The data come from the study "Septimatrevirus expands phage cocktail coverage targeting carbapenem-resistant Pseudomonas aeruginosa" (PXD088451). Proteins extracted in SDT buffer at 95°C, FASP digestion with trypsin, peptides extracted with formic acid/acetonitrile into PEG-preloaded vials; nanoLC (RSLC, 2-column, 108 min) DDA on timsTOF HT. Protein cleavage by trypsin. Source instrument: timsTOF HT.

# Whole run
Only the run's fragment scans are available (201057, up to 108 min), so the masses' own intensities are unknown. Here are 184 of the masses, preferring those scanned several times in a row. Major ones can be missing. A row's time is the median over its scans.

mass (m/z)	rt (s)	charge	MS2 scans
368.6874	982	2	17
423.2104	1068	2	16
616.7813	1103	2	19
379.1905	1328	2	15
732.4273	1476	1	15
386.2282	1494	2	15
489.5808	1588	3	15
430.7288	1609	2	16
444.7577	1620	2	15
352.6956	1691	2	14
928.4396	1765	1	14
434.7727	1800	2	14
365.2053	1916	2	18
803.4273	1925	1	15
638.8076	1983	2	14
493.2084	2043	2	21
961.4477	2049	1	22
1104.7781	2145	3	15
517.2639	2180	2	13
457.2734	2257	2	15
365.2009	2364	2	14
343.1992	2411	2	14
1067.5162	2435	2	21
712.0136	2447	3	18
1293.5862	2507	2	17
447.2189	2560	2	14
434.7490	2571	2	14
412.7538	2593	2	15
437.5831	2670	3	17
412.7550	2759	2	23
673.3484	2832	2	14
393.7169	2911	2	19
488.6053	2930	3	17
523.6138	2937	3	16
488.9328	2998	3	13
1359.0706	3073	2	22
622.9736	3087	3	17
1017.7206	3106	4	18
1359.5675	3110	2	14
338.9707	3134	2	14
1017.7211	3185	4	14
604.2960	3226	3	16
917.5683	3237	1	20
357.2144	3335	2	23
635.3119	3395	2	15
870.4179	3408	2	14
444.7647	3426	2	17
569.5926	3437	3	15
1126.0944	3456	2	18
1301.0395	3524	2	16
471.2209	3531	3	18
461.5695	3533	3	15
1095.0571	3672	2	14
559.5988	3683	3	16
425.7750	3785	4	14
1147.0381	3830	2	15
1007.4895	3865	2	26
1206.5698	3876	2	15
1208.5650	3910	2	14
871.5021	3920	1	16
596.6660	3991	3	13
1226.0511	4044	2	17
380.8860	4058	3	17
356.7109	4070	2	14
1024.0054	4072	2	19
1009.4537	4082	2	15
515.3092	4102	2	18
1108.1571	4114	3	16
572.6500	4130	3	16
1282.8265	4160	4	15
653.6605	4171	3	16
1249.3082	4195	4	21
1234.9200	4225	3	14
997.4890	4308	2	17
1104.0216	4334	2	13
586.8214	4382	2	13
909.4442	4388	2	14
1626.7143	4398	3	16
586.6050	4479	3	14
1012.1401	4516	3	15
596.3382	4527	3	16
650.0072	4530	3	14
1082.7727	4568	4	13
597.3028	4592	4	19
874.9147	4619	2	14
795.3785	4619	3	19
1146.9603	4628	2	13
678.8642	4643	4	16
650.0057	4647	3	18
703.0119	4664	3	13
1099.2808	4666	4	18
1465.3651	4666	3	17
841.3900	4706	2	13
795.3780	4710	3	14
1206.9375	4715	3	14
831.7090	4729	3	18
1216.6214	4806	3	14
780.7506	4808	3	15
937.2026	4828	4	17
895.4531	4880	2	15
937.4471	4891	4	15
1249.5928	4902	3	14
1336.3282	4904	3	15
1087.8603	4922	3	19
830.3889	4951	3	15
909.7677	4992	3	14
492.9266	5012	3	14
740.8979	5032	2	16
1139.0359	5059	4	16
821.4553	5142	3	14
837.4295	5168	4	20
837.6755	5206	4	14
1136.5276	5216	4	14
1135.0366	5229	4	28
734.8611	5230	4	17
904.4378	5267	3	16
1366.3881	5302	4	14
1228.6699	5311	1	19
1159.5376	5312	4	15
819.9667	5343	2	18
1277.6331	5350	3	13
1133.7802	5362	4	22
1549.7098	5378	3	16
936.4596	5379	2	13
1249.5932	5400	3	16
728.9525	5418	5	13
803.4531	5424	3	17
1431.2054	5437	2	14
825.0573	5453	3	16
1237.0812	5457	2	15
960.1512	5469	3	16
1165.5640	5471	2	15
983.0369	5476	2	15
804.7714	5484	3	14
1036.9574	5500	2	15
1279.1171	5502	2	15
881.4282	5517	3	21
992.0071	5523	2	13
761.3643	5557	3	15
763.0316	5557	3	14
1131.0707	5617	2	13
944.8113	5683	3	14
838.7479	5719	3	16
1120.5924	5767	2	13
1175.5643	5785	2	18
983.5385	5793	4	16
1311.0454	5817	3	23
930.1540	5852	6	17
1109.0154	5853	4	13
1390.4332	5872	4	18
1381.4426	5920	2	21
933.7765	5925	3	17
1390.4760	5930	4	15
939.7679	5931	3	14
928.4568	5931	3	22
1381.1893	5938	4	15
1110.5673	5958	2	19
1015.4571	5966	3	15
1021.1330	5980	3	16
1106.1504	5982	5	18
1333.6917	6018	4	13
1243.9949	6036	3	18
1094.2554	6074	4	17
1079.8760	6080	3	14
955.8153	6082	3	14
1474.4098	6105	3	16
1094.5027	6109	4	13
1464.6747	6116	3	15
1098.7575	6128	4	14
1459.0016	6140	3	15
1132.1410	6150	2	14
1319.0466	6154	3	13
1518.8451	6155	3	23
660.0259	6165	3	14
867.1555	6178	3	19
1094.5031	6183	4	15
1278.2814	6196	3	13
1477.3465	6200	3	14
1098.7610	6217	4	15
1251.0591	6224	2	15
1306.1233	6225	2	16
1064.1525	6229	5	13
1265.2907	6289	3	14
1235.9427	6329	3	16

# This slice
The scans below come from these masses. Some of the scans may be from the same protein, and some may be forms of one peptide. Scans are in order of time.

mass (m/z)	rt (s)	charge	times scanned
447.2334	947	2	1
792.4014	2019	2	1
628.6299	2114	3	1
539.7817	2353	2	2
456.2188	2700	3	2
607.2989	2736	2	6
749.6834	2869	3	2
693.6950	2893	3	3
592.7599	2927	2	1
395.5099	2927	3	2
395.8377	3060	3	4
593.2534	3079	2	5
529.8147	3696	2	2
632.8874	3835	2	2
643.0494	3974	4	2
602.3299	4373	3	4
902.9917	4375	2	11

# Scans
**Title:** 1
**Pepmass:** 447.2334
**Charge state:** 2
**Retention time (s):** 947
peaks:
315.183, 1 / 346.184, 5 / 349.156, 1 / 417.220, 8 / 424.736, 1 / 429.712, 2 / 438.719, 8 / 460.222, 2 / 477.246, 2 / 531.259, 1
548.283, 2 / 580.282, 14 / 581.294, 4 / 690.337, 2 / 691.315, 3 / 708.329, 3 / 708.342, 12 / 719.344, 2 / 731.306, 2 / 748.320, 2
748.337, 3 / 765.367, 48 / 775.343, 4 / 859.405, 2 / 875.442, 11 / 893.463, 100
Interpretation: KGQYAGNR [near certain]
Peak assignments: 346.184 = y3, 417.220 = y4, 438.719 = parent-NH3(2+), 460.222 = b4-NH3, 477.246 = b4, 531.259 = b5-NH3, 548.283 = b5, 580.282 = y5, 691.315 = y6-NH3, 708.342 = y6, 719.344 = b7, 748.337 = y7-NH3, 765.367 = y7, 893.463 = parent

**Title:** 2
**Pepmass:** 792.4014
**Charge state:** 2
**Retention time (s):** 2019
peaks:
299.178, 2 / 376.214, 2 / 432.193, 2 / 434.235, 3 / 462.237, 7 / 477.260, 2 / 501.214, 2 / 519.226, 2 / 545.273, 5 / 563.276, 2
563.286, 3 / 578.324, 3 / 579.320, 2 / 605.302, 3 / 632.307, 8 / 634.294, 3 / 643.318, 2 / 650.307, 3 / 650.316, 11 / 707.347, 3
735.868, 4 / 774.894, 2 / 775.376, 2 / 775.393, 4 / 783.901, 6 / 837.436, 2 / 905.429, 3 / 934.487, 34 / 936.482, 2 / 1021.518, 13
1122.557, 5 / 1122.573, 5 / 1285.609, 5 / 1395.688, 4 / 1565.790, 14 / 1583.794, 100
Interpretation: IGQYTSPGTTTTTQK [near certain]
Peak assignments: 376.214 = y3, 462.237 = b4, 477.260 = y4, 545.273 = b5-H2O, 563.286 = b5, 578.324 = y5, 632.307 = b6-H2O, 643.318 = y12(2+), 650.316 = b6, 707.347 = y13(2+), 735.868 = y14(2+), 783.901 = parent-NH3(2+), 837.436 = y8, 905.429 = b9, 934.487 = y9, 1021.518 = y10, 1122.557 = y11, 1285.609 = y12, 1395.688 = y13-H2O, 1583.794 = parent

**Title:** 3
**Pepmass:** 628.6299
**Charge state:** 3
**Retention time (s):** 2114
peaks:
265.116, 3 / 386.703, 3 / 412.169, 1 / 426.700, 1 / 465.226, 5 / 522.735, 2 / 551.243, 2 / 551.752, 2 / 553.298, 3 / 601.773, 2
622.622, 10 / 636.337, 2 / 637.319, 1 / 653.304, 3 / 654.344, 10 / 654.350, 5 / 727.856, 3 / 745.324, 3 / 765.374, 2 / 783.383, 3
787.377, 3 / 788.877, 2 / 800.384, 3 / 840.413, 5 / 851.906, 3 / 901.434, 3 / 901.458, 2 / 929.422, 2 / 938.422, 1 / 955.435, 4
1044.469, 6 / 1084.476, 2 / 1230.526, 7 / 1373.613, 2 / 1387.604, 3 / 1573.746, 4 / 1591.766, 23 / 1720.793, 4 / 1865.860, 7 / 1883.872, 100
Interpretation: YEHKEIEDGETGTTFK [near certain]
Peak assignments: 265.116 = a2, 412.169 = b3-H2O, 465.226 = b7(2+), 522.735 = b8(2+), 551.243 = b9(2+), 553.298 = y5, 622.622 = parent-H2O(3+), 636.337 = y6-H2O, 637.319 = y6-NH3, 654.344 = y6, 727.856 = y13(2+), 745.324 = b13(2+), 765.374 = y7-H2O, 783.383 = y7, 787.377 = y14-H2O(2+), 800.384 = b6, 840.413 = y8, 851.906 = y15-H2O(2+), 901.434 = a7, 929.422 = b7, 938.422 = y9-NH3, 955.435 = y9, 1044.469 = b8, 1084.476 = y10, 1230.526 = b10, 1573.746 = y14-H2O, 1591.766 = y14, 1720.793 = y15, 1883.872 = parent

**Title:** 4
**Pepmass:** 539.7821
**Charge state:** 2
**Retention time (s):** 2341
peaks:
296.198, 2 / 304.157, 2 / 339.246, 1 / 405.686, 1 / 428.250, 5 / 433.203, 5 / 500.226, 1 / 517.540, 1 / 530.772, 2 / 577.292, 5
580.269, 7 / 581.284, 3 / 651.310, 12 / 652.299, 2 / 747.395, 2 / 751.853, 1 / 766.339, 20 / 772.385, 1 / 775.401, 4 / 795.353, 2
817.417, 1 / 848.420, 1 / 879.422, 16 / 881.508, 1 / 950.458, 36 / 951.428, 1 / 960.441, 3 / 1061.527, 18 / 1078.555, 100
Interpretation: KALDAFEER [near certain]
Peak assignments: 296.198 = b3-NH3, 304.157 = y2, 428.250 = b4, 433.203 = y3, 530.772 = parent-H2O(2+), 580.269 = y4, 651.310 = y5, 766.339 = y6, 775.401 = b7, 879.422 = y7, 950.458 = y8, 1078.555 = parent

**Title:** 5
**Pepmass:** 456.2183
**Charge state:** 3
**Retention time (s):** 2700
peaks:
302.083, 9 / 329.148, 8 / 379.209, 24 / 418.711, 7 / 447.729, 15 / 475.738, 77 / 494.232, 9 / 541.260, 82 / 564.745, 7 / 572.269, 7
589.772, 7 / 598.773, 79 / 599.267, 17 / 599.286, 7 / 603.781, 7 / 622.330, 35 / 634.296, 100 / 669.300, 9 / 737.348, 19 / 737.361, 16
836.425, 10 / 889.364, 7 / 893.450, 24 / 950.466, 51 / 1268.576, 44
Interpretation: VADMGGVDKDFGR [near certain]
Peak assignments: 329.148 = internal GGVD, 379.209 = y3, 418.711 = y7(2+), 475.738 = y9(2+), 494.232 = y4, 541.260 = y10(2+), 589.772 = y11-H2O(2+), 598.773 = y11(2+), 622.330 = y5, 634.296 = y12(2+), 737.361 = y6, 836.425 = y7, 893.450 = y8, 950.466 = y9

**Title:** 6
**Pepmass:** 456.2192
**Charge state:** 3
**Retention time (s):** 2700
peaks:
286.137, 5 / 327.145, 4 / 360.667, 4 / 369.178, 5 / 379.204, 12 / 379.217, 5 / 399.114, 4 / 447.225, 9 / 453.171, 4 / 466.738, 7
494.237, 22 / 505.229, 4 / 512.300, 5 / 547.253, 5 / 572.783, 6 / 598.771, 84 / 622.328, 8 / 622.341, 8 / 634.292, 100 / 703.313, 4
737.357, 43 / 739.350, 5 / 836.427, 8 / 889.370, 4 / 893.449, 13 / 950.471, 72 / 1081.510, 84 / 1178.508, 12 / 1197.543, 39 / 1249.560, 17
The same precursor as scan 5 and at about the same time. Shared peaks include scan 5's y4, y5, y6, y7, y8, y9, y11(2+) and y12(2+).
Interpretation: VADMGGVDKDFGR [near certain]
Peak assignments: 286.137 = b3, 360.667 = y6-NH3(2+), 369.178 = y6(2+), 379.204 = y3, 447.225 = y8(2+), 466.738 = y9-H2O(2+), 494.237 = y4, 598.771 = y11(2+), 622.328 = y5, 634.292 = y12(2+), 737.357 = y6, 836.427 = y7, 893.449 = y8, 950.471 = y9, 1081.510 = y10, 1178.508 = y11-H2O, 1249.560 = y12-H2O

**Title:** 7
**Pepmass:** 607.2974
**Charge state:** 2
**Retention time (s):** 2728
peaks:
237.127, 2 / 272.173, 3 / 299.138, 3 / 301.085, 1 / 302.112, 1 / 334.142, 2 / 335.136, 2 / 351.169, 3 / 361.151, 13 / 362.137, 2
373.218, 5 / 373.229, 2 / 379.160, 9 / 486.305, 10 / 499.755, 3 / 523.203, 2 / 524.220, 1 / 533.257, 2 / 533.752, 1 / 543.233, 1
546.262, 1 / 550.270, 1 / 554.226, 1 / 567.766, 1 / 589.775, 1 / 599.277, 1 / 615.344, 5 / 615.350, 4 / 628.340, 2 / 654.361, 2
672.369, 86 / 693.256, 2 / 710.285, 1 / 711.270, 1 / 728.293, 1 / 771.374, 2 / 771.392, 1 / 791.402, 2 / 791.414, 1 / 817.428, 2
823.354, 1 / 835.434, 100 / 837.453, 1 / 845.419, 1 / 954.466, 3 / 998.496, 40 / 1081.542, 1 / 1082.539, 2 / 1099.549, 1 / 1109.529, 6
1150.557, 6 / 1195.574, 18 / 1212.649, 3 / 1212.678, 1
Interpretation: NTYYGEITPR [near certain]
Peak assignments: 272.173 = y2, 351.169 = a3, 361.151 = b3-H2O, 362.137 = b3-NH3, 373.218 = y3, 379.160 = b3, 486.305 = y4, 499.755 = y8(2+), 524.220 = b4-H2O, 550.270 = y9(2+), 615.344 = y5, 654.361 = y6-H2O, 672.369 = y6, 710.285 = b6-H2O, 711.270 = b6-NH3, 728.293 = b6, 817.428 = y7-H2O, 823.354 = b7-H2O, 835.434 = y7, 998.496 = y8, 1081.542 = y9-H2O, 1099.549 = y9

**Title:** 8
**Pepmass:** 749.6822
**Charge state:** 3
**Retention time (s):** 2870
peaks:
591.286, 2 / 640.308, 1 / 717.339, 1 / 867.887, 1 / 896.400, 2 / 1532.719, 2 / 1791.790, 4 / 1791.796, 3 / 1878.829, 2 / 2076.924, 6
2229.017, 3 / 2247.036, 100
Interpretation: GLGDLGSDHVDGRPDEEEPRP [very likely]
Peak assignments: 591.286 = y10(2+), 640.308 = b13(2+), 867.887 = y15(2+), 896.400 = y16(2+), 1532.719 = y13, 1791.790 = y16, 1878.829 = b18, 2076.924 = y19, 2247.036 = parent

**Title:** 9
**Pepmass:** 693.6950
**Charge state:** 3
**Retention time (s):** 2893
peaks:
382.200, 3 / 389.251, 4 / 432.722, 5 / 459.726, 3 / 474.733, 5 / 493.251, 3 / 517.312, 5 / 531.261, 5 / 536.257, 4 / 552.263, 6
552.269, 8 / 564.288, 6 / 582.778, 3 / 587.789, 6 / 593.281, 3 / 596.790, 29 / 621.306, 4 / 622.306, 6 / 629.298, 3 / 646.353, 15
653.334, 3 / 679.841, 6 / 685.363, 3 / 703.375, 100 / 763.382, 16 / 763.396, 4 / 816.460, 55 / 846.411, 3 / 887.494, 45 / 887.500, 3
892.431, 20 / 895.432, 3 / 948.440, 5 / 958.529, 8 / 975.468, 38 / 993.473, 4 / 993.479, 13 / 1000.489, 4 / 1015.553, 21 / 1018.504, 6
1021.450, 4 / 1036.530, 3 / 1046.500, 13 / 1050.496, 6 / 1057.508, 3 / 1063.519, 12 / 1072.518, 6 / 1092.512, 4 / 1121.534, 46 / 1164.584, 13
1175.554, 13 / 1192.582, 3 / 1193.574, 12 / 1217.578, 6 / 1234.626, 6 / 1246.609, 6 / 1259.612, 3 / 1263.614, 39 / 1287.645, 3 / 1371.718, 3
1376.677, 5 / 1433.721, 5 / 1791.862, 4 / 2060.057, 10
Interpretation: VQHQAGAAETAGAALGEQTLR [near certain]
Peak assignments: 382.200 = b8(2+), 389.251 = y3, 493.251 = b4, 517.312 = y4, 552.263 = b12-H2O(2+), 564.288 = b5, 587.789 = b13-H2O(2+), 596.790 = b13(2+), 621.306 = b6, 646.353 = y5, 679.841 = b15-H2O(2+), 685.363 = y6-H2O, 703.375 = y6, 763.382 = b8, 816.460 = y7, 887.494 = y8, 892.431 = b9, 958.529 = y9, 975.468 = b10-H2O, 993.473 = b10, 1015.553 = y10, 1046.500 = b11-H2O, 1121.534 = b12, 1164.584 = a13, 1175.554 = b13-NH3, 1192.582 = b13, 1263.614 = b14, 1376.677 = b15, 1433.721 = b16, 1791.862 = b19

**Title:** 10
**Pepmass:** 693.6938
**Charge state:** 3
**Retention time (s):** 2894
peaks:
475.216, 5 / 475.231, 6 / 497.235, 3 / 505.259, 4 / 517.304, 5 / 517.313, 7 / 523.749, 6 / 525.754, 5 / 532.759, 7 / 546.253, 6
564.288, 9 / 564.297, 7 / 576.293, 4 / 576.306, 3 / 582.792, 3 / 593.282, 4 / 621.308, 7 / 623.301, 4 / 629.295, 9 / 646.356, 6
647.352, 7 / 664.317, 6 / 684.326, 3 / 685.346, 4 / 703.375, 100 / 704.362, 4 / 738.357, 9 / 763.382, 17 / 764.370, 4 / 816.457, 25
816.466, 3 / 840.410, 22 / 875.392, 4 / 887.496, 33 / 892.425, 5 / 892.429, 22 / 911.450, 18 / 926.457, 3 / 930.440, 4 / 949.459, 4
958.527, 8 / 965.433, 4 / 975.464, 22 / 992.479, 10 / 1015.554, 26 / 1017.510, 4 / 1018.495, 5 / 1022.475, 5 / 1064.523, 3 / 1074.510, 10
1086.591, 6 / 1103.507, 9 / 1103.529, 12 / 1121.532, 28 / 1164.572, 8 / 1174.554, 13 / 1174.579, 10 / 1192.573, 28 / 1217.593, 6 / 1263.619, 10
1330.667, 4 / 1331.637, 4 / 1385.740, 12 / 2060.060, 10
The same precursor as scan 9 and at about the same time. Recurring here: that scan's b14, y4, y5, y6, y7, y8, y9 and y10.
Interpretation: VQHQAGAAETAGAALGEQTLR [near certain]
Peak assignments: 497.235 = b10(2+), 517.313 = y4, 523.749 = b11-H2O(2+), 532.759 = b11(2+), 564.288 = b5, 621.308 = b6, 623.301 = b14-H2O(2+), 646.356 = y5, 685.346 = y14-H2O(2+), 703.375 = y6, 763.382 = b8, 816.457 = y7, 875.392 = b9-NH3, 887.496 = y8, 892.429 = b9, 926.457 = y19(2+), 958.527 = y9, 975.464 = b10-H2O, 1015.554 = y10, 1064.523 = b11, 1086.591 = y11, 1103.529 = b12-H2O, 1121.532 = b12, 1164.572 = a13, 1174.554 = b13-H2O, 1192.573 = b13, 1263.619 = b14

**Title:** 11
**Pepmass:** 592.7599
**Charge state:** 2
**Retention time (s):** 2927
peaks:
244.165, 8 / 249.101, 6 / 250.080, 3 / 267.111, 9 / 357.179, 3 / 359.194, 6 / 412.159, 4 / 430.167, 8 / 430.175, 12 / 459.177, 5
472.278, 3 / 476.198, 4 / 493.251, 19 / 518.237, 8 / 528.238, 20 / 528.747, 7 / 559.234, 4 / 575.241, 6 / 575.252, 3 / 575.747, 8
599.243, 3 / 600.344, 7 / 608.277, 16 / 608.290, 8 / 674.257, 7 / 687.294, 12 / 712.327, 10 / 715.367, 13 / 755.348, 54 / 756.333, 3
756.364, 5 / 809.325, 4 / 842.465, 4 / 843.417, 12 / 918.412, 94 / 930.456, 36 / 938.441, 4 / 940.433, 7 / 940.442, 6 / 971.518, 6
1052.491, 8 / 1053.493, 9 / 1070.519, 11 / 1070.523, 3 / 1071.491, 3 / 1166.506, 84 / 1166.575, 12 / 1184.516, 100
Interpretation: EHYFDFNGR [near certain]
Peak assignments: 249.101 = b2-H2O, 267.111 = b2, 412.159 = b3-H2O, 430.175 = b3, 493.251 = y4, 528.238 = y8(2+), 559.234 = b4-H2O, 608.277 = y5, 674.257 = b5-H2O, 755.348 = y6, 918.412 = y7, 1184.516 = parent

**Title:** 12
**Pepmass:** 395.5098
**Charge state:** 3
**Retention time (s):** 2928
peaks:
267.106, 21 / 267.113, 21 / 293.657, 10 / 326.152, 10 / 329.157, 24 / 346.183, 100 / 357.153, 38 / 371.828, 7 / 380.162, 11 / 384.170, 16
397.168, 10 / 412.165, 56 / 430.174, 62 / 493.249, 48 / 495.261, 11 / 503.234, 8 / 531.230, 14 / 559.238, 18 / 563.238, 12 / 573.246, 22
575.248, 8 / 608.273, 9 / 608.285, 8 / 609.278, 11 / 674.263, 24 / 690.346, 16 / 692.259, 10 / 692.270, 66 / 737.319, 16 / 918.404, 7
Same neutral mass as scan 11, at another charge and at about the same time. Recurring here: scan 11's b2, b3, y4, y5 and y7.
Interpretation: EHYFDFNGR [near certain]
Peak assignments: 267.106 = b2, 329.157 = y3-NH3, 346.183 = y3, 412.165 = b3-H2O, 430.174 = b3, 493.249 = y4, 559.238 = b4-H2O, 608.273 = y5, 674.263 = b5-H2O, 692.270 = b5, 737.319 = y6-H2O, 918.404 = y7

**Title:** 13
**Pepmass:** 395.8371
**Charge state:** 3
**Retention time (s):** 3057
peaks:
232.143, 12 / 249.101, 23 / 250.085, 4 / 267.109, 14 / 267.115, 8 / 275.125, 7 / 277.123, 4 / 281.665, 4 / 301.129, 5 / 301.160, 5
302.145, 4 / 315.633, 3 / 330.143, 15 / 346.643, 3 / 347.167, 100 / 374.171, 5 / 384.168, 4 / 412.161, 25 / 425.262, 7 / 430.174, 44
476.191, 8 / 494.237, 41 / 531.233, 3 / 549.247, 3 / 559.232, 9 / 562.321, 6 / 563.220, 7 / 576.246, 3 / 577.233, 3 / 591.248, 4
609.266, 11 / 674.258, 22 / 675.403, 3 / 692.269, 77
Relative to scan 12, this peptide measures about 0.98 Da heavier. The peaks in common include scan 12's b2, b3 and b5. Moved by the same mass: that scan's y3 to 347.167, y4 to 494.237, y5 to 609.266.
Interpretation: EHYFDFN[+0.9840]GR [near certain]
Peak assignments: 232.143 = y2, 249.101 = b2-H2O, 267.109 = b2, 301.129 = internal HY, 330.143 = y3-NH3, 346.643 = b5(2+), 347.167 = y3, 412.161 = b3-H2O, 430.174 = b3, 494.237 = y4, 549.247 = a4, 559.232 = b4-H2O, 577.233 = b4, 591.248 = y5-H2O, 609.266 = y5, 674.258 = b5-H2O, 692.269 = b5

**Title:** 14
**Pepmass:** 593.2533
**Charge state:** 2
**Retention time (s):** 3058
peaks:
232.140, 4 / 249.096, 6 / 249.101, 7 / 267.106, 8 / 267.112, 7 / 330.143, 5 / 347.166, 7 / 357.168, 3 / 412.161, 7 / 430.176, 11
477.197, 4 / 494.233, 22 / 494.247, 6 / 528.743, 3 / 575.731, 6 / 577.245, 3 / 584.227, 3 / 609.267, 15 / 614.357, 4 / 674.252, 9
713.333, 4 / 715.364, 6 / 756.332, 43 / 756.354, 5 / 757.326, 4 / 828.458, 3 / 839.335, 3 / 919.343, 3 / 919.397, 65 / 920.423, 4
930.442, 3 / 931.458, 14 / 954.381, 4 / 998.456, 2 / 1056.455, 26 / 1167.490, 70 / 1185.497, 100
The same neutral mass as scan 13, in a different charge state and at about the same time. Recurring here: scan 13's b2, b3, b4, y2, y3, y4 and y5.
Interpretation: EHYFDFN[+0.9840]GR [near certain]
Peak assignments: 232.140 = y2, 249.096 = b2-H2O, 267.112 = b2, 330.143 = y3-NH3, 347.166 = y3, 412.161 = b3-H2O, 430.176 = b3, 494.233 = y4, 577.245 = b4, 609.267 = y5, 674.252 = b5-H2O, 756.332 = y6, 839.335 = b6, 919.397 = y7, 954.381 = b7, 1056.455 = y8, 1185.497 = parent

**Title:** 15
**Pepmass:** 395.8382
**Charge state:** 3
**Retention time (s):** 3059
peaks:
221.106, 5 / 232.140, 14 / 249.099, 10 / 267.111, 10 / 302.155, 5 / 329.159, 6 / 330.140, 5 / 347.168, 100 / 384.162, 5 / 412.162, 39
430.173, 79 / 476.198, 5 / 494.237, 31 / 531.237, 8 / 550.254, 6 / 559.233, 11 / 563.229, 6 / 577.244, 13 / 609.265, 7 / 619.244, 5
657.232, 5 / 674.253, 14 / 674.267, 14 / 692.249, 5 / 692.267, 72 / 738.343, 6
Same neutral mass as scan 14, at another charge and at about the same time. Shared peaks include that scan's b2, b3, b4, y2, y3, y4 and y5.
Interpretation: EHYFDFN[+0.9840]GR [near certain]
Peak assignments: 232.140 = y2, 249.099 = b2-H2O, 267.111 = b2, 329.159 = y3-H2O, 330.140 = y3-NH3, 347.168 = y3, 412.162 = b3-H2O, 430.173 = b3, 494.237 = y4, 559.233 = b4-H2O, 563.229 = internal HYFD, 577.244 = b4, 609.265 = y5, 674.253 = b5-H2O, 692.267 = b5

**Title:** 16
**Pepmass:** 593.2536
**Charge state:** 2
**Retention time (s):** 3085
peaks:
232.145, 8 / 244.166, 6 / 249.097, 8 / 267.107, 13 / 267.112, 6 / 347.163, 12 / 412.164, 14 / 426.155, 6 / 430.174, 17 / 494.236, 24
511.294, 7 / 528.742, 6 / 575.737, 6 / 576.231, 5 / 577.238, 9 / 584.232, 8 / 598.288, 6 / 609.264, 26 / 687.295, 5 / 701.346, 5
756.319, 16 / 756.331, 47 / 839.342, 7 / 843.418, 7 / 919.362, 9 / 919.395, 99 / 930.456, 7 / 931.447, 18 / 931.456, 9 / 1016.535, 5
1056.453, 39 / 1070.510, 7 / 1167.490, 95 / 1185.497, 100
The same neutral mass as scan 15, at another charge and at about the same time. The peaks in common include scan 15's b2, b3, b4, y2, y3, y4 and y5.
Interpretation: EHYFDFN[+0.9840]GR [very likely]
Peak assignments: 232.145 = y2, 249.097 = b2-H2O, 267.107 = b2, 347.163 = y3, 412.164 = b3-H2O, 430.174 = b3, 494.236 = y4, 577.238 = b4, 609.264 = y5, 756.331 = y6, 839.342 = b6, 919.395 = y7, 1056.453 = y8, 1185.497 = parent

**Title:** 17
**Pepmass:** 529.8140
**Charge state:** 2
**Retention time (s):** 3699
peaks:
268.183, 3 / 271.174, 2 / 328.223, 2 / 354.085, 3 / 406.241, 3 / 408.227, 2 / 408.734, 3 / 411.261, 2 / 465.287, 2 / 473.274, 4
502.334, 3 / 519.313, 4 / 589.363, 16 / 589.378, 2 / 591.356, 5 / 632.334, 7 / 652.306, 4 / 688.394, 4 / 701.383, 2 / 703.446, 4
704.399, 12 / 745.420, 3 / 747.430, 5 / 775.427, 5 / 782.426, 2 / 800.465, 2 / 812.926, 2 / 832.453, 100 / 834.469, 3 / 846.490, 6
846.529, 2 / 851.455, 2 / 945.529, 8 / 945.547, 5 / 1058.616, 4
Interpretation: LIGADSLTLR [near certain]
Peak assignments: 271.174 = y2-NH3, 328.223 = internal LTL, 473.274 = y9(2+), 502.334 = y4, 589.363 = y5, 704.399 = y6, 775.427 = y7, 832.453 = y8, 945.529 = y9, 1058.616 = parent

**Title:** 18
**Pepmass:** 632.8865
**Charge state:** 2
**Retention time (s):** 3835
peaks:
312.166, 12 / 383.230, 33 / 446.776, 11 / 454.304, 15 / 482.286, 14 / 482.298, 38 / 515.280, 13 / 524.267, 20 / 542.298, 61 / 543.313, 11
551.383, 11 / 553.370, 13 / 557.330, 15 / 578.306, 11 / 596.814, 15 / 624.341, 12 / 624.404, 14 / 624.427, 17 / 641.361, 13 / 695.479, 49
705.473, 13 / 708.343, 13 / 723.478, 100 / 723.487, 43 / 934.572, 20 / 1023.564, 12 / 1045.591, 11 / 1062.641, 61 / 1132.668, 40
Interpretation: unidentified

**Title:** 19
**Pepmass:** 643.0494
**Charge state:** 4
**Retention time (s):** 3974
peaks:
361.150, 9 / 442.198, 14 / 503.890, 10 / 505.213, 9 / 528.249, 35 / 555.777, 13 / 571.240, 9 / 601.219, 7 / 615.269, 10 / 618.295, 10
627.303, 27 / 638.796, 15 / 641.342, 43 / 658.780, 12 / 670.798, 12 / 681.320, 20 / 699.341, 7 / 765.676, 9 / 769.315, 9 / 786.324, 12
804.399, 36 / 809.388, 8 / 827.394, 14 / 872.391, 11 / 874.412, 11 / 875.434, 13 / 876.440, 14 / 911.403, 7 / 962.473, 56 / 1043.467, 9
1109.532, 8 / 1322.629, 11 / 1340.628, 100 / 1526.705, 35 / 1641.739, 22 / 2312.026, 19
Interpretation: EKPSQEQTDWSGSFSAYLESHR [near certain]
Peak assignments: 442.198 = internal PSQE, 528.249 = y4, 615.269 = b10(2+), 618.295 = y11-H2O(2+), 627.303 = y11(2+), 638.796 = parent-NH3(4+), 641.342 = y5, 658.780 = b11(2+), 681.320 = b6-H2O, 699.341 = b6, 804.399 = y6, 809.388 = b7-H2O, 827.394 = b7, 875.434 = y7, 876.440 = y7+i, 911.403 = b8-NH3, 962.473 = y8, 1043.467 = b9, 1109.532 = y9, 1322.629 = y12-H2O, 1340.628 = y12, 1526.705 = y13, 1641.739 = y14, 2312.026 = y20

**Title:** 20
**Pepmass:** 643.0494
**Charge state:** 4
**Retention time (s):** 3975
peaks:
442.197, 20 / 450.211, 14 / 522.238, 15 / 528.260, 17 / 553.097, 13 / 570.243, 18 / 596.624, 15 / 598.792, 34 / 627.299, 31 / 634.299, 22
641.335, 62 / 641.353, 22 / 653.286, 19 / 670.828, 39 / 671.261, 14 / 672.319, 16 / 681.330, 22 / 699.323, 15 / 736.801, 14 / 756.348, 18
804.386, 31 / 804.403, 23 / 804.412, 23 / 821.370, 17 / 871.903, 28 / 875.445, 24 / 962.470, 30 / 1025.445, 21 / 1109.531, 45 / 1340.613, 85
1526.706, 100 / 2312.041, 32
Same precursor as scan 19 and at about the same time. The peaks in common include scan 19's y6, y7, y8, y9, y11(2+), y12, y13 and y20.
Interpretation: EKPSQEQTDWSGSFSAYLESHR [near certain]
Peak assignments: 442.197 = internal PSQE, 522.238 = b9(2+), 528.260 = y4, 598.792 = y10(2+), 627.299 = y11(2+), 641.335 = y5, 670.828 = y12(2+), 681.330 = b6-H2O, 699.323 = b6, 804.403 = y6, 821.370 = y14(2+), 871.903 = y15(2+), 875.445 = y7, 962.470 = y8, 1025.445 = b9-H2O, 1109.531 = y9, 1340.613 = y12, 1526.706 = y13, 2312.041 = y20

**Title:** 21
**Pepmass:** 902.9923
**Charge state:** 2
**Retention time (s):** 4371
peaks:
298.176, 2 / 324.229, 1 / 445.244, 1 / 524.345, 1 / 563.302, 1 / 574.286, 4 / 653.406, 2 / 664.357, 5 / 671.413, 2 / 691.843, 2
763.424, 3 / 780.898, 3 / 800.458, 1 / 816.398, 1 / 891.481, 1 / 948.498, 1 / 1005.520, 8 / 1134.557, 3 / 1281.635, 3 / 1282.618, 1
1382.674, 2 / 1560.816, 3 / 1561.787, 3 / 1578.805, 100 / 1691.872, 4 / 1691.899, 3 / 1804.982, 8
Interpretation: LLPVTFEGGQVTSTDLK [near certain]
Peak assignments: 298.176 = internal PVT, 324.229 = b3, 445.244 = internal PVTF, 524.345 = b5, 563.302 = y5, 574.286 = internal PVTFE, 653.406 = b6-H2O, 664.357 = y6, 671.413 = b6, 691.843 = y13(2+), 763.424 = y7, 780.898 = y15-H2O(2+), 800.458 = b7, 891.481 = y8, 948.498 = y9, 1005.520 = y10, 1134.557 = y11, 1281.635 = y12, 1382.674 = y13, 1561.787 = y15-NH3, 1578.805 = y15, 1691.872 = y16, 1804.982 = parent

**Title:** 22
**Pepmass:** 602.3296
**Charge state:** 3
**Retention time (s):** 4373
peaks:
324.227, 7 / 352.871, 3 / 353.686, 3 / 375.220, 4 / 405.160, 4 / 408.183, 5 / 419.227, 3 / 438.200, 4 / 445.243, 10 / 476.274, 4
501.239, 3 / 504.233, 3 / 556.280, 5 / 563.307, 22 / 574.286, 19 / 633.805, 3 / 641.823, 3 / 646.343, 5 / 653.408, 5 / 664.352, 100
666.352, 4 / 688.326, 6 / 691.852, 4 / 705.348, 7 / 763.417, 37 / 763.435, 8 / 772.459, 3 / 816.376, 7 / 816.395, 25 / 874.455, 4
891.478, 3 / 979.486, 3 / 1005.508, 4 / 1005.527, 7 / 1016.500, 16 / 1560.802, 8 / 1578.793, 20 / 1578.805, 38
Same neutral mass as scan 21, in a different charge state and at about the same time. The peaks in common include scan 21's b3, y5, y6, y7, y8, y10, y13(2+) and y15.
Interpretation: LLPVTFEGGQVTSTDLK [near certain]
Peak assignments: 324.227 = b3, 375.220 = y3, 405.160 = internal TSTD, 445.243 = internal PVTF, 476.274 = y4, 563.307 = y5, 574.286 = internal PVTFE, 646.343 = y6-H2O, 653.408 = b6-H2O, 664.352 = y6, 691.852 = y13(2+), 763.417 = y7, 874.455 = y8-NH3, 891.478 = y8, 1005.527 = y10, 1560.802 = y15-H2O, 1578.805 = y15

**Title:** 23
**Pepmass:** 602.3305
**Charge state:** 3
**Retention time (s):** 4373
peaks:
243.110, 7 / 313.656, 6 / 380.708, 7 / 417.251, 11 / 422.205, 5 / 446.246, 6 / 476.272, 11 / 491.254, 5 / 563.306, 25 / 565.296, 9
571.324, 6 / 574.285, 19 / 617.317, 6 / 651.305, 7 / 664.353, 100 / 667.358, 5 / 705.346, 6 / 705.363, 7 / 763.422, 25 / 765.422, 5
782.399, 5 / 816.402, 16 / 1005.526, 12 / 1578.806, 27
The same neutral mass as scan 21, at another charge and at about the same time. The peaks in common include scan 21's y5, y6, y7, y10 and y15.
Interpretation: LLPVTFEGGQVTSTDLK [very likely]
Peak assignments: 243.110 = internal GGQ, 446.246 = y8(2+), 476.272 = y4, 563.306 = y5, 574.285 = internal PVTFE, 664.353 = y6, 763.422 = y7, 1005.526 = y10, 1578.806 = y15

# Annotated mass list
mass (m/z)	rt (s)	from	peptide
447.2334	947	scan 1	KGQYAGNR
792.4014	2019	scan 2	IGQYTSPGTTTTTQK
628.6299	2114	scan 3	YEHKEIEDGETGTTFK
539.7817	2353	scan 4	KALDAFEER
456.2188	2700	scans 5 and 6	VADMGGVDKDFGR
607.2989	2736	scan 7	NTYYGEITPR
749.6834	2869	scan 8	GLGDLGSDHVDGRPDEEEPRP
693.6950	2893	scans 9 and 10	VQHQAGAAETAGAALGEQTLR
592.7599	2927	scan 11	EHYFDFNGR
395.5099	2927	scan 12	EHYFDFNGR
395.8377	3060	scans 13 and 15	EHYFDFN[+0.9840]GR
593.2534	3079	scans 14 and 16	EHYFDFN[+0.9840]GR
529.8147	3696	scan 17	LIGADSLTLR
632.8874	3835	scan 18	not assigned
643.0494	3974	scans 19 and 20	EKPSQEQTDWSGSFSAYLESHR
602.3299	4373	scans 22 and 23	LLPVTFEGGQVTSTDLK
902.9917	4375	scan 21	LLPVTFEGGQVTSTDLK